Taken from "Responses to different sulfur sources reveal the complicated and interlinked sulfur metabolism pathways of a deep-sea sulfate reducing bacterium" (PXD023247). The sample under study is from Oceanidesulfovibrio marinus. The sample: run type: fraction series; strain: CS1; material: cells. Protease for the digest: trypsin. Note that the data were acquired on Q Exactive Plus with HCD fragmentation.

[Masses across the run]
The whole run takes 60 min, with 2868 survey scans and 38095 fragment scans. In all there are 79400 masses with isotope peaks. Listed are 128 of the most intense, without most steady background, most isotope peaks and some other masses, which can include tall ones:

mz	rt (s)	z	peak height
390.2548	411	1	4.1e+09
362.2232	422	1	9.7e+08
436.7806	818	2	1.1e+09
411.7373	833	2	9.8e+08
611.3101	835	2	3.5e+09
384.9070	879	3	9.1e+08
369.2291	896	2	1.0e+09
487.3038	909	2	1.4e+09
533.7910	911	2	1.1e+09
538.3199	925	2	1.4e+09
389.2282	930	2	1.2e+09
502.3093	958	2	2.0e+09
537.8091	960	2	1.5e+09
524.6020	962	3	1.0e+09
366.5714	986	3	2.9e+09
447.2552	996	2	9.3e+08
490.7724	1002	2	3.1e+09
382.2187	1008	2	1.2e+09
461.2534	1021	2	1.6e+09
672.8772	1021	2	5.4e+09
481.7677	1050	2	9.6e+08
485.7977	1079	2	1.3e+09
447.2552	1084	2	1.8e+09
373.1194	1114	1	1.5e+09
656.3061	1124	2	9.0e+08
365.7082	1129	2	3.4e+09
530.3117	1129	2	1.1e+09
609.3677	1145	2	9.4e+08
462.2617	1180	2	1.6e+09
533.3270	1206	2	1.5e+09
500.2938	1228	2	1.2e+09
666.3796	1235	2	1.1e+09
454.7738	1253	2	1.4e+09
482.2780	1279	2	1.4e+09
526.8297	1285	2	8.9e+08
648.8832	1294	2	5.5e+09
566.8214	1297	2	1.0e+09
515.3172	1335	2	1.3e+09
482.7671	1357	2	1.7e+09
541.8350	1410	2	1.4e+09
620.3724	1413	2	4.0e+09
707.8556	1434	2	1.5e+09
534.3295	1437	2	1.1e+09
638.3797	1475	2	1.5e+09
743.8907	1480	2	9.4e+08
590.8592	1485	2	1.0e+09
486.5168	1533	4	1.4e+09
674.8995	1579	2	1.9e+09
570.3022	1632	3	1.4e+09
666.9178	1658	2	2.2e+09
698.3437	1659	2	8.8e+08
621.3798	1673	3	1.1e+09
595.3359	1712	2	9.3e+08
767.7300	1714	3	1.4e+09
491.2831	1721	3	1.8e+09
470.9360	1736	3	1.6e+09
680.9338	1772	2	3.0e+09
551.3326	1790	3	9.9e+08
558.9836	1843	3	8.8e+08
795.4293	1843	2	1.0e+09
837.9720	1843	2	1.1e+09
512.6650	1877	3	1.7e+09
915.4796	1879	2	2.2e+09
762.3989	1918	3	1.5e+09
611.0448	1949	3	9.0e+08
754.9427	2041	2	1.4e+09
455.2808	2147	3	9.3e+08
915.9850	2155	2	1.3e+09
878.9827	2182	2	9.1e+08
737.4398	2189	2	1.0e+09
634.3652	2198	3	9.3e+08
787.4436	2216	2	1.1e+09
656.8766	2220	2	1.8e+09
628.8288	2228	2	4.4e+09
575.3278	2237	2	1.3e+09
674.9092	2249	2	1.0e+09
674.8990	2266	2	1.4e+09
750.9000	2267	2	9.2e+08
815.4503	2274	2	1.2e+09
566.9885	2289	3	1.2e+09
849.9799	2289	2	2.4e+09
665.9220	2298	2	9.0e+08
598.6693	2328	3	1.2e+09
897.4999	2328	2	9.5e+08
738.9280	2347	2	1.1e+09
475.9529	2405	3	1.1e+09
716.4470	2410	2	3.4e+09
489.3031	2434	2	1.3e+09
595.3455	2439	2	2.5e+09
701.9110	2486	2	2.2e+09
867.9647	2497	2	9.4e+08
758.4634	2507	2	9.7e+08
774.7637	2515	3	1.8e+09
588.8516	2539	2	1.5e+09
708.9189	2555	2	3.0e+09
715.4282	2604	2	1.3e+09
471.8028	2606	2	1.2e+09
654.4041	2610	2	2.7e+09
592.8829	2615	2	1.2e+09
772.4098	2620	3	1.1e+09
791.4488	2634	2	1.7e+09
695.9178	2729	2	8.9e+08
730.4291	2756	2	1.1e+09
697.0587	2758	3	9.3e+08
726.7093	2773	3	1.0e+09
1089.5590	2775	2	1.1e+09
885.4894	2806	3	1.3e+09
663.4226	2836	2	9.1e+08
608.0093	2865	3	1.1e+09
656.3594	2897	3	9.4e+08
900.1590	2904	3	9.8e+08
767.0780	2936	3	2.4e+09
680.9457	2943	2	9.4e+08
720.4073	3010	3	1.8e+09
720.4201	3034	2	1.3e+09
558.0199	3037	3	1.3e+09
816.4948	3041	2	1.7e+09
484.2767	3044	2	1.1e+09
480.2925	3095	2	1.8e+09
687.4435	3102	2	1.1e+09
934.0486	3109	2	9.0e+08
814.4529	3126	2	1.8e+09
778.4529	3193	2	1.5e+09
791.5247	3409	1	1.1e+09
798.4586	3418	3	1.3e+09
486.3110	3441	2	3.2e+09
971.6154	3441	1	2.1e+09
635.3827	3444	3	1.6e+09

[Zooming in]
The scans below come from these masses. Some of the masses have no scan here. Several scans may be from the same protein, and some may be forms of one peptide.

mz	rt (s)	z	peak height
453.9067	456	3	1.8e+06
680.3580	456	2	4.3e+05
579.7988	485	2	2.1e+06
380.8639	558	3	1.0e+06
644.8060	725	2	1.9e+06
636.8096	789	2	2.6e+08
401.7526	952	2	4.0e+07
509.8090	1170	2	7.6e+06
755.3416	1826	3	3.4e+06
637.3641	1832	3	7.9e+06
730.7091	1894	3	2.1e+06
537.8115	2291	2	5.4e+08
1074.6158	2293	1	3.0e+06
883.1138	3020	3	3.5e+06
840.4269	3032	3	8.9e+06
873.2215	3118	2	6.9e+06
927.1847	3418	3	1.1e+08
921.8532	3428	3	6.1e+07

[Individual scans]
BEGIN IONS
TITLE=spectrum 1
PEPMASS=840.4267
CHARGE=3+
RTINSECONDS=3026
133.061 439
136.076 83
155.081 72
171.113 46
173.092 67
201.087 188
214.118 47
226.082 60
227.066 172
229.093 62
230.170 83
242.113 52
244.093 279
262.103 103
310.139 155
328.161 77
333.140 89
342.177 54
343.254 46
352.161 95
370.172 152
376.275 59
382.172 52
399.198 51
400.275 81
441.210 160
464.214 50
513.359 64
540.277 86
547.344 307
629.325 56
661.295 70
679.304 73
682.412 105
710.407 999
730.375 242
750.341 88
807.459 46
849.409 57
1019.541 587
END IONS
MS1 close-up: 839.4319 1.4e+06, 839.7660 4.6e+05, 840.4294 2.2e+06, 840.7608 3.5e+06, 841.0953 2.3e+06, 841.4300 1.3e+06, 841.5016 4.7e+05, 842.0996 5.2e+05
Likeliest peptide: [+229.1629]-GLFYPPDPGSQAVSTLGGNVAEN
Probability: 0.90
Source protein: FAD-binding protein (DQK91_10490, A0A6P1ZFW2)
Peak annotations: 133.061 = y1, 262.103 = y2, 333.140 = y3, 400.275 = b2, 547.344 = b3, 710.407 = b4, 807.459 = b5, 1019.541 = b7, 244.093 = y2-H2O, 682.412 = a4, 155.081 = internal PG, 171.113 = internal AV, 173.092 = internal AE-CO, 201.087 = internal AE, 214.118 = internal NV, 229.093 = internal GGN, 242.113 = internal PGS, 310.139 = internal PPD, 328.161 = internal GGNV, 342.177 = internal LGGN, 370.172 = internal PGSQ, 441.210 = internal PGSQA, 464.214 = internal PPDPG, 540.277 = internal PGSQAV, 136.076 = imm Y, 230.170 = intact tag

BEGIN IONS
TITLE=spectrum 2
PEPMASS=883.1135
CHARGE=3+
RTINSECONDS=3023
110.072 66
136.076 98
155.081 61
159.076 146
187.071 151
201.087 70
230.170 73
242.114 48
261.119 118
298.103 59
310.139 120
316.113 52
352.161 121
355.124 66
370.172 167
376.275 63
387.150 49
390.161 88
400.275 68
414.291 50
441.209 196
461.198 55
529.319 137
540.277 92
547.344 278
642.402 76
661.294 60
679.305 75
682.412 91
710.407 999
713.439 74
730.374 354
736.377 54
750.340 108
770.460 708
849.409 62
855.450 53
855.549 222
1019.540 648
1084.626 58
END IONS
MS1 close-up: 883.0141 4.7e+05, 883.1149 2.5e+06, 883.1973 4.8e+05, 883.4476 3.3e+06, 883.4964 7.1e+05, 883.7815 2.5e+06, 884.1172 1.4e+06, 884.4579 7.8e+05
Relative to scan 1, the neutral mass is about 128.06 Da heavier. Shared peaks include scan 1's b2, b3, b4 and b7. Shifted by that mass: scan 1's y1 to 261.119 (y3 here), y2 to 390.161 (y4 here), y3 to 461.198 (y5 here).
Likeliest peptide: [+229.1629]-GLFYPPDPGSQAVSTLGGNVAENAG
Probability: 0.90
Source protein: FAD-binding protein (DQK91_10490, A0A6P1ZFW2)
Peak annotations: 261.119 = y3, 390.161 = y4, 461.198 = y5, 400.275 = b2, 547.344 = b3, 710.407 = b4, 1019.540 = b7, 682.412 = a4, 242.114 = internal PGS, 310.139 = internal PPD, 370.172 = internal PGSQ, 441.209 = internal PGSQA, 540.277 = internal PGSQAV, 136.076 = imm Y, 230.170 = intact tag

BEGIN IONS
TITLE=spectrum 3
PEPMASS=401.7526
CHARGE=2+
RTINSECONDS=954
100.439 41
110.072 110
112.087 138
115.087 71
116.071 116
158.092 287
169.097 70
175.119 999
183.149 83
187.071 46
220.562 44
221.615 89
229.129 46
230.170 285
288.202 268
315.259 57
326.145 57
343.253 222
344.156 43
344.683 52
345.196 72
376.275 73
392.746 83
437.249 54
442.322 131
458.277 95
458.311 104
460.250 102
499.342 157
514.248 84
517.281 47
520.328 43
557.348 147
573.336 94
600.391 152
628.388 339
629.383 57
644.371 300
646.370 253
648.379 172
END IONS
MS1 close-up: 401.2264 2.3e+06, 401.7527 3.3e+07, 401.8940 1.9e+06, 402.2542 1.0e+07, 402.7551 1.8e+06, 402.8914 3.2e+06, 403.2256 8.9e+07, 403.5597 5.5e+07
Likeliest peptide: no confident match

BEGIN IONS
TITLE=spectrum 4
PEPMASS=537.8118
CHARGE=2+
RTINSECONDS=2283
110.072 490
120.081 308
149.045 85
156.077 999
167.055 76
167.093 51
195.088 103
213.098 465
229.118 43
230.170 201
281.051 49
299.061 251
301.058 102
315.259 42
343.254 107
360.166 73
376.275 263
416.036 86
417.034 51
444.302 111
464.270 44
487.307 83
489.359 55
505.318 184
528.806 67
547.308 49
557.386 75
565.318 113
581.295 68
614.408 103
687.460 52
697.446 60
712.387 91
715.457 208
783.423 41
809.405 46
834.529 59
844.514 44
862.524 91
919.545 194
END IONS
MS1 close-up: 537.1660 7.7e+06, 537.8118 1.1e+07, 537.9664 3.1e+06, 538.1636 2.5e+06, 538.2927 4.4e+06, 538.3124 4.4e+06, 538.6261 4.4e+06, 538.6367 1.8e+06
Likeliest peptide: [+229.1629]-LTIGTFGH
Probability: 0.99
Source protein: FAD-binding protein (DQK91_10490, A0A6P1ZFW2)
Peak annotations: 156.077 = y1, 213.098 = y2, 360.166 = y3, 343.254 = b1, 444.302 = b2, 557.386 = b3, 614.408 = b4, 715.457 = b5, 862.524 = b6, 919.545 = b7, 195.088 = y2-H2O, 697.446 = b5-H2O, 844.514 = b6-H2O, 315.259 = a1, 687.460 = a5, 834.529 = a6, 528.806 = precursor-H2O++, 110.072 = imm H, 120.081 = imm F, 230.170 = intact tag

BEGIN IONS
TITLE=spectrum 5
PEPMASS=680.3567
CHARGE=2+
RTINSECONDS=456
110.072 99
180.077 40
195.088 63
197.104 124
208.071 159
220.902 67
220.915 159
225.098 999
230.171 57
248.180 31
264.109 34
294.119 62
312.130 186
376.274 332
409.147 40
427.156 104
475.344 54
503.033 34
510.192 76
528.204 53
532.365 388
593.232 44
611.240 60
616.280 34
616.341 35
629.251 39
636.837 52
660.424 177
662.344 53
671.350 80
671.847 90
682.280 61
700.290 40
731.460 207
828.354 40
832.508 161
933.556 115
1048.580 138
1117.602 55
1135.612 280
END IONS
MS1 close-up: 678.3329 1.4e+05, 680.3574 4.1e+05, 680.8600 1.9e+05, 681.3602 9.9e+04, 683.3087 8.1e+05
Likeliest peptide: SHSDTTAQGVK[+229.1629]
Probability: 0.99
Source protein: Probable membrane transporter protein (DQK91_21235, A0A6P1ZBU5)
Peak annotations: 376.274 = y1, 475.344 = y2, 532.365 = y3, 660.424 = y4, 731.460 = y5, 832.508 = y6, 933.556 = y7, 1048.580 = y8, 1135.612 = y9, 636.837 = y10++, 225.098 = b2, 312.130 = b3, 427.156 = b4, 528.204 = b5, 629.251 = b6, 700.290 = b7, 828.354 = b8, 1117.602 = y9-H2O, 294.119 = b3-H2O, 409.147 = b4-H2O, 510.192 = b5-H2O, 611.240 = b6-H2O, 682.280 = b7-H2O, 197.104 = a2, 671.350 = precursor-H2O++, 671.847 = precursor-NH3++, 110.072 = imm H, 230.171 = intact tag

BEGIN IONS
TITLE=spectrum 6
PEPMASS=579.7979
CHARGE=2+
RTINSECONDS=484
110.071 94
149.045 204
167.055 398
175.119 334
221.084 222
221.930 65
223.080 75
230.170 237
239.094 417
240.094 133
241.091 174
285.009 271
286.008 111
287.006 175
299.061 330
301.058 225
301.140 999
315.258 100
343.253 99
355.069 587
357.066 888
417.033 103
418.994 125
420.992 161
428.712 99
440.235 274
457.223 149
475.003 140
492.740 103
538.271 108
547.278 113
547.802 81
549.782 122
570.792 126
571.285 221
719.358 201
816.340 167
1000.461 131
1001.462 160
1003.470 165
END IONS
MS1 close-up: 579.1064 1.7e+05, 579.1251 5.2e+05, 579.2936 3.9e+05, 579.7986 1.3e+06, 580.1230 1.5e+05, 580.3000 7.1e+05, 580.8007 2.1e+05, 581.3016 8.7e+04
Likeliest peptide: [+229.1629]-IC[+57.0215]SEHGAR
Probability: 0.99
Source protein: FAD-binding protein (DQK91_10490, A0A6P1ZFW2)
Peak annotations: 175.119 = y1, 440.235 = y4, 816.340 = y7, 343.253 = b1, 719.358 = b4, 428.712 = b5++, 457.223 = b6++, 492.740 = b7++, 315.258 = a1, 570.792 = precursor-H2O++, 571.285 = precursor-NH3++, 110.071 = imm H, 230.170 = intact tag

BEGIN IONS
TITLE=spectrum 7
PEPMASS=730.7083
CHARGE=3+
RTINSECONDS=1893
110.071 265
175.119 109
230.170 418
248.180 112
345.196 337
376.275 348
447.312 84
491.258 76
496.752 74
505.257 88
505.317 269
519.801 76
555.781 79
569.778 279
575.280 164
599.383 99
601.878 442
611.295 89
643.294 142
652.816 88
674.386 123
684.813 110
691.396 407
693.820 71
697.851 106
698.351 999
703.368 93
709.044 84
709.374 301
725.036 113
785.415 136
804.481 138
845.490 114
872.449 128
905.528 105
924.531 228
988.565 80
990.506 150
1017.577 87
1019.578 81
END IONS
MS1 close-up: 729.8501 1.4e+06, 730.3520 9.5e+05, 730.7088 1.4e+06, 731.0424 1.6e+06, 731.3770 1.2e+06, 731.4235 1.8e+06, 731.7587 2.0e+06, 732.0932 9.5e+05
Likeliest peptide: [+229.1629]-NAC[+57.0215]PISHEM[+15.9949]TLWEK[+229.1629]
Probability: 0.99
Source protein: AarF/ABC1/UbiB kinase family protein (DQK91_09495, A0A6P1ZI11)
Peak annotations: 376.275 = y1, 505.317 = y2, 691.396 = y3, 804.481 = y4, 905.528 = y5, 575.280 = b3, 785.415 = b5, 872.449 = b6, 505.257 = b7++, 569.778 = b8++, 643.294 = b9++, 693.820 = b10++, 988.565 = y6-CH4SO, 684.813 = b10-H2O++, 709.374 = precursor-CH4SO+++, 725.036 = precursor-NH3+++, 110.071 = imm H, 230.170 = intact tag

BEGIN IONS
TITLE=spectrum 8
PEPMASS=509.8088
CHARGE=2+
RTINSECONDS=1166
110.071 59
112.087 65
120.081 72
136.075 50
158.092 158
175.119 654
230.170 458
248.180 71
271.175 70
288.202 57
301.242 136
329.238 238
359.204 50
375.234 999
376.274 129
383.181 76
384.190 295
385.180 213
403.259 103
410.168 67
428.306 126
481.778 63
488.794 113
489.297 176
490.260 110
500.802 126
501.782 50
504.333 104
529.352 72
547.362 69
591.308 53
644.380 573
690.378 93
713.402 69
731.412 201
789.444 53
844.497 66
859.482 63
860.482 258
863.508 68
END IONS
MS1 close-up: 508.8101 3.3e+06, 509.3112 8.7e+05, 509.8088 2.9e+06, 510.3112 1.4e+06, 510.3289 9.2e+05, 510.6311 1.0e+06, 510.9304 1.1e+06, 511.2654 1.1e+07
Likeliest peptide: [+229.1629]-VVTDSIR
Probability: 0.99
Source protein: Probable membrane transporter protein (DQK91_21235, A0A6P1ZBU5)
Peak annotations: 175.119 = y1, 288.202 = y2, 375.234 = y3, 490.260 = y4, 591.308 = y5, 690.378 = y6, 329.238 = b1, 428.306 = b2, 529.352 = b3, 644.380 = b4, 731.412 = b5, 844.497 = b6, 158.092 = y1-NH3, 271.175 = y2-NH3, 713.402 = b5-H2O, 301.242 = a1, 500.802 = precursor-H2O++, 112.087 = imm R-NH3, 230.170 = intact tag

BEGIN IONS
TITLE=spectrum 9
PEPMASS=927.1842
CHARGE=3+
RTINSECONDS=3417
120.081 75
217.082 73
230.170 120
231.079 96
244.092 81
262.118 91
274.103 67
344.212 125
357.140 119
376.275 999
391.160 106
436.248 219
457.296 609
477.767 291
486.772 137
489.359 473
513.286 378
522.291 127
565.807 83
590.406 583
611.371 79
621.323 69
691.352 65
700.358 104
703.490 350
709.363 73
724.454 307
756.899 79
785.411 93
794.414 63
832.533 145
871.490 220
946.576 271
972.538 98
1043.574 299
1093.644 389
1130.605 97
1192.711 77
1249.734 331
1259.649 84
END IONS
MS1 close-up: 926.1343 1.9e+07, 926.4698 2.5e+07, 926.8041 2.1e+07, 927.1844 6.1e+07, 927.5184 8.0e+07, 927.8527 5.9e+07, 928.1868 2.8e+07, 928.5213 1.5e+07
Likeliest peptide: [+229.1629]-NLPGLM[+15.9949]TASEGTLGVFNELTLK[+229.1629]
Probability: 0.99
Source protein: FAD-binding protein (DQK91_10490, A0A6P1ZFW2)
Peak annotations: 376.275 = y1, 489.359 = y2, 590.406 = y3, 703.490 = y4, 832.533 = y5, 946.576 = y6, 1093.644 = y7, 1192.711 = y8, 1249.734 = y9, 344.212 = b1, 457.296 = b2, 611.371 = b4, 724.454 = b5, 871.490 = b6, 972.538 = b7, 1043.574 = b8, 1130.605 = b9, 1259.649 = b10, 217.082 = internal SE, 244.092 = internal NE, 262.118 = internal FN, 274.103 = internal SEG, 391.160 = internal FNE, 120.081 = imm F, 230.170 = intact tag

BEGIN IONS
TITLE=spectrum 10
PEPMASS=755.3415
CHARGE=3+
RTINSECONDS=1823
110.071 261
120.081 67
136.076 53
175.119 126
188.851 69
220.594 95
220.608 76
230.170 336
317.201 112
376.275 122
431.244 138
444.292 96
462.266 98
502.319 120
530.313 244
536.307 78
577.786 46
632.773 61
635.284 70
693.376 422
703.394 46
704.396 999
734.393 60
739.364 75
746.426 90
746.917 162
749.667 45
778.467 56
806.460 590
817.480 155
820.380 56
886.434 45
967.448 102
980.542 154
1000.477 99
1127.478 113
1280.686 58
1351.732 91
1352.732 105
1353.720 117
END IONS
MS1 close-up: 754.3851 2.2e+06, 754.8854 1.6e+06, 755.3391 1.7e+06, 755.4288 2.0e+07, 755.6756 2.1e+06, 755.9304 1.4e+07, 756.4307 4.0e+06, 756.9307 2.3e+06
Likeliest peptide: [+229.1629]-NMTYFNHC[+57.0215]FENDSTVR
Probability: 0.99
Source protein: AarF/ABC1/UbiB kinase family protein (DQK91_09495, A0A6P1ZI11)
Peak annotations: 175.119 = y1, 462.266 = y4, 820.380 = y7, 967.448 = y8, 1127.478 = y9, 632.773 = y10++, 739.364 = b4, 886.434 = b5, 1000.477 = b6, 749.667 = precursor-NH3+++, 110.071 = imm H, 120.081 = imm F, 136.076 = imm Y, 230.170 = intact tag

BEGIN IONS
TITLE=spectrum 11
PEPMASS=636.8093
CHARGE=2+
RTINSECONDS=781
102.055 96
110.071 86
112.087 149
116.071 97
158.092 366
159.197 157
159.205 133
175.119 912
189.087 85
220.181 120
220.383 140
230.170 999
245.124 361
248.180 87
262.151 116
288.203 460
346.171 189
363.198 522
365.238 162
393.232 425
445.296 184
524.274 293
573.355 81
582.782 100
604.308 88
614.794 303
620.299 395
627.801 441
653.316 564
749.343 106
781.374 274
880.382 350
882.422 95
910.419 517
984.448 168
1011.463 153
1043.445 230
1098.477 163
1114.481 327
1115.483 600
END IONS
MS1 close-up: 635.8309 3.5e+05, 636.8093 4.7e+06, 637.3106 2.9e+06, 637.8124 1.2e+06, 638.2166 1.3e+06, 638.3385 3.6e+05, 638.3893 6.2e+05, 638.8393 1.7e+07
Likeliest peptide: [+229.1629]-YMEQETSR
Probability: 0.99
Source protein: FAD-binding protein (DQK91_10490, A0A6P1ZFW2)
Peak annotations: 175.119 = y1, 262.151 = y2, 363.198 = y3, 620.299 = y5, 749.343 = y6, 880.382 = y7, 393.232 = b1, 524.274 = b2, 653.316 = b3, 781.374 = b4, 910.419 = b5, 1011.463 = b6, 158.092 = y1-NH3, 245.124 = y2-NH3, 346.171 = y3-NH3, 365.238 = a1, 882.422 = a5, 627.801 = precursor-H2O++, 189.087 = internal TS, 102.055 = imm E, 112.087 = imm R-NH3, 230.170 = intact tag

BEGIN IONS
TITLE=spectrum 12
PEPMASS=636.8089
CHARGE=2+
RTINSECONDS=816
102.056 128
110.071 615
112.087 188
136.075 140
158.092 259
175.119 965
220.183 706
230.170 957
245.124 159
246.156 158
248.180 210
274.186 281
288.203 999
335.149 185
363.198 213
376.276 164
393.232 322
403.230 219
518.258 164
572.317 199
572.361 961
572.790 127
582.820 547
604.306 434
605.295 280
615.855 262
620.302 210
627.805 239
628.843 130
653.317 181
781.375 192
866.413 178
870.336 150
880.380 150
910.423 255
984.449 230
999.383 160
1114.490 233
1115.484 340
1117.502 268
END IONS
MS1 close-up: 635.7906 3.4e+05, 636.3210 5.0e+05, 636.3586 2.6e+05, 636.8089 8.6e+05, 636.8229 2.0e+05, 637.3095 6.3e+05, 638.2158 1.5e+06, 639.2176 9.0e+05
Same precursor as scan 11. The peaks in common include scan 11's b1, b3, b4, b5, y1, y3, y5 and y7.
Likeliest peptide: [+229.1629]-YMEQETSR
Probability: 0.99
Source protein: FAD-binding protein (DQK91_10490, A0A6P1ZFW2)
Peak annotations: 175.119 = y1, 363.198 = y3, 620.302 = y5, 880.380 = y7, 393.232 = b1, 653.317 = b3, 781.375 = b4, 910.423 = b5, 158.092 = y1-NH3, 245.124 = y2-NH3, 627.805 = precursor-H2O++, 102.056 = imm E, 112.087 = imm R-NH3, 136.075 = imm Y, 230.170 = intact tag

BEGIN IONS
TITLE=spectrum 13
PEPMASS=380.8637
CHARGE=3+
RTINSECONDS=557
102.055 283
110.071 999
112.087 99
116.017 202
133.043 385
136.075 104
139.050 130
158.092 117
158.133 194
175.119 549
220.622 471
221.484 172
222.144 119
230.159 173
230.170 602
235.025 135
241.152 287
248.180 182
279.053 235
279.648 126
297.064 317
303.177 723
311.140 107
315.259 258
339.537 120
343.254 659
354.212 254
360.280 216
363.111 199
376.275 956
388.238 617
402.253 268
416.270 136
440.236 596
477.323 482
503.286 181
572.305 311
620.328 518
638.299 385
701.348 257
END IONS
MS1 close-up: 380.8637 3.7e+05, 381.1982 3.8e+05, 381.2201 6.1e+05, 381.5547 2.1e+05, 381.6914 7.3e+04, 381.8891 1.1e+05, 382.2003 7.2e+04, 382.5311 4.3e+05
Relative to scan 6, this peptide measures about 18.01 Da lighter. Shared peaks include scan 6's b1, y1 and y4. Moved by the same mass: scan 6's b4 to 701.348.
Likeliest peptide: [+229.1629]-IC[+57.0215]S[-18.0106]EHGAR
Probability: 0.60
Alternative assignments: [+229.1629]-IC[+57.0215]SE[-18.0106]HGAR (0.30)
Source protein: FAD-binding protein (DQK91_10490, A0A6P1ZFW2)
Peak annotations (first sequence): 175.119 = y1, 303.177 = y3, 440.236 = y4, 220.622 = y4++, 638.299 = y6, 343.254 = b1, 503.286 = b2, 572.305 = b3, 701.348 = b4, 158.092 = y1-NH3, 311.140 = y6-NH3++, 315.259 = a1, 102.055 = imm E, 110.071 = imm H, 112.087 = imm R-NH3, 133.043 = imm C(cam), 230.170 = intact tag

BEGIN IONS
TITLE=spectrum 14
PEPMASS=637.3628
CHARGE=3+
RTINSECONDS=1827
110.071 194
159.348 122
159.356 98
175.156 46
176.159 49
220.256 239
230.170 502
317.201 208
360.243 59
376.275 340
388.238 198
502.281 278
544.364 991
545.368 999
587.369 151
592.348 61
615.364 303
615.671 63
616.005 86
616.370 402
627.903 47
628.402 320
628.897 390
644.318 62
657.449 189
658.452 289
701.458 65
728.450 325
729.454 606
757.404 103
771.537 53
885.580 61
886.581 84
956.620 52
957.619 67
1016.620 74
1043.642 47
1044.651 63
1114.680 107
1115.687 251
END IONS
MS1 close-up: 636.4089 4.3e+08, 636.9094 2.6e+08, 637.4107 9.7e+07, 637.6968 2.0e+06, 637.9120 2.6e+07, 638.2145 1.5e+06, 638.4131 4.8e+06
Likeliest peptide: [+229.1629]-AGDGNLHPTILTDK[+229.1629]
Probability: 0.60
Alternative assignments: something unlisted (0.40)
Source protein: FAD-binding protein (DQK91_10490, A0A6P1ZFW2), if the peptide is right
Peak annotations: 376.275 = y1, 592.348 = y3, 1016.620 = y7, 644.318 = b5, 757.404 = b6, 110.071 = imm H, 230.170 = intact tag

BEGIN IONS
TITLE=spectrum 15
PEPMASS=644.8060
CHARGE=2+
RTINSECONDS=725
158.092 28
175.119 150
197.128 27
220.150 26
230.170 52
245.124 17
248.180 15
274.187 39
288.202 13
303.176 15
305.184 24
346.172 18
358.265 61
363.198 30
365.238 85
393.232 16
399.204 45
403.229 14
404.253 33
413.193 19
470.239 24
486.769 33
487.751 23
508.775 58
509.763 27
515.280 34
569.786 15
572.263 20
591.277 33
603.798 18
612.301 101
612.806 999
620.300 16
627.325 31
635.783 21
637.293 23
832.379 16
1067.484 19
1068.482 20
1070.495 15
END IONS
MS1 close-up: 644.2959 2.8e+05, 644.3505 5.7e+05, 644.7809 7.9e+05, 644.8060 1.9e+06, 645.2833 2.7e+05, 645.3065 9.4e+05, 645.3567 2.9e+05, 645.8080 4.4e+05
Relative to scan 11, this peptide measures about 15.99 Da heavier. Recurring here: that scan's b1, y1, y3 and y5.
Likeliest peptide: [+229.1629]-YM[+15.9949]EQETSR
Probability: 0.99
Source protein: FAD-binding protein (DQK91_10490, A0A6P1ZFW2)
Peak annotations: 175.119 = y1, 363.198 = y3, 620.300 = y5, 393.232 = b1, 158.092 = y1-NH3, 245.124 = y2-NH3, 346.172 = y3-NH3, 832.379 = y7-CH4SO, 365.238 = a1, 612.806 = precursor-CH4SO++, 230.170 = intact tag

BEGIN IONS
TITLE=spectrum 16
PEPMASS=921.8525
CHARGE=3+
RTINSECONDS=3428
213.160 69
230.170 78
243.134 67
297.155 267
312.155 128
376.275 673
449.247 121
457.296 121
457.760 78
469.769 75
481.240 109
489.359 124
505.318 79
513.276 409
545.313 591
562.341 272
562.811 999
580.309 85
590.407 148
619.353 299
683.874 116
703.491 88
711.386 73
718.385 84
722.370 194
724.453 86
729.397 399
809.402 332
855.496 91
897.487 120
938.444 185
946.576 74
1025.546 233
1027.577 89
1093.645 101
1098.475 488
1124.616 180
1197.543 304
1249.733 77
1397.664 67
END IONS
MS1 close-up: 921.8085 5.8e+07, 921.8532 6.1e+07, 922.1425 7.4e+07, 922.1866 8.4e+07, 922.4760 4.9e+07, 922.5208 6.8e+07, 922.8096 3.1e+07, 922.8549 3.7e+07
Relative to scan 9, the neutral mass is about 16.00 Da lighter. Recurring here: that scan's b5, y1, y2, y3, y4, y6, y7 and y9. Moved by the same mass: that scan's b6 to 855.496, b8 to 1027.577.
Likeliest peptide: [+229.1629]-NLPGLMTASEGTLGVFNELTLK[+229.1629]
Probability: 0.99
Source protein: FAD-binding protein (DQK91_10490, A0A6P1ZFW2)
Peak annotations: 376.275 = y1, 489.359 = y2, 590.407 = y3, 703.491 = y4, 946.576 = y6, 1093.645 = y7, 1249.733 = y9, 457.296 = b2, 724.453 = b5, 855.496 = b6, 1027.577 = b8, 230.170 = intact tag

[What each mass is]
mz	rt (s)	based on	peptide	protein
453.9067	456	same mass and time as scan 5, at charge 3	SHSDTTAQGVK[+229.1629]	Probable membrane transporter protein (A0A6P1ZBU5)
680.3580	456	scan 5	SHSDTTAQGVK[+229.1629]	Probable membrane transporter protein (A0A6P1ZBU5)
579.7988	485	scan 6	[+229.1629]-IC[+57.0215]SEHGAR	FAD-binding protein (A0A6P1ZFW2)
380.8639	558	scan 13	[+229.1629]-IC[+57.0215]S[-18.0106]EHGAR (site uncertain)	FAD-binding protein (A0A6P1ZFW2)
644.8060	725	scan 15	[+229.1629]-YM[+15.9949]EQETSR	FAD-binding protein (A0A6P1ZFW2)
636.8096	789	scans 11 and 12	[+229.1629]-YMEQETSR	FAD-binding protein (A0A6P1ZFW2)
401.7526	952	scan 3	unknown	-
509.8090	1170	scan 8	[+229.1629]-VVTDSIR	Probable membrane transporter protein (A0A6P1ZBU5)
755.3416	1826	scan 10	[+229.1629]-NMTYFNHC[+57.0215]FENDSTVR	AarF/ABC1/UbiB kinase family protein (A0A6P1ZI11)
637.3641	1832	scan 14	[+229.1629]-AGDGNLHPTILTDK[+229.1629] (uncertain)	FAD-binding protein (A0A6P1ZFW2), if the peptide is right
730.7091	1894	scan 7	[+229.1629]-NAC[+57.0215]PISHEM[+15.9949]TLWEK[+229.1629]	AarF/ABC1/UbiB kinase family protein (A0A6P1ZI11)
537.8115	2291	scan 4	[+229.1629]-LTIGTFGH	FAD-binding protein (A0A6P1ZFW2)
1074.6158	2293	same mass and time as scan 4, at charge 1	[+229.1629]-LTIGTFGH	FAD-binding protein (A0A6P1ZFW2)
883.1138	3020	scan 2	[+229.1629]-GLFYPPDPGSQAVSTLGGNVAENAG	FAD-binding protein (A0A6P1ZFW2)
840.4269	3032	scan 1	[+229.1629]-GLFYPPDPGSQAVSTLGGNVAEN	FAD-binding protein (A0A6P1ZFW2)
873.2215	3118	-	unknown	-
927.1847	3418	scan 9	[+229.1629]-NLPGLM[+15.9949]TASEGTLGVFNELTLK[+229.1629]	FAD-binding protein (A0A6P1ZFW2)
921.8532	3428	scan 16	[+229.1629]-NLPGLMTASEGTLGVFNELTLK[+229.1629]	FAD-binding protein (A0A6P1ZFW2)

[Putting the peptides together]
- Scans 1, 2, 4, 6, 9, 11, 12, 13, 15 and 16: 6 peptides of FAD-binding protein (DQK91_10490, A0A6P1ZFW2). These scans cover residues 126-150, 191-212, 298-305, 365-372 and 426-433 of its 463 residues. Scan 14 may belong here too.
- Scans 5 and 8: 2 peptides of Probable membrane transporter protein (DQK91_21235, A0A6P1ZBU5). These scans cover residues 137-143 and 242-252 of its 401 residues.
- Scans 7 and 10: 2 peptides of AarF/ABC1/UbiB kinase family protein (DQK91_09495, A0A6P1ZI11). These scans cover residues 51-64 and 219-234 of its 559 residues.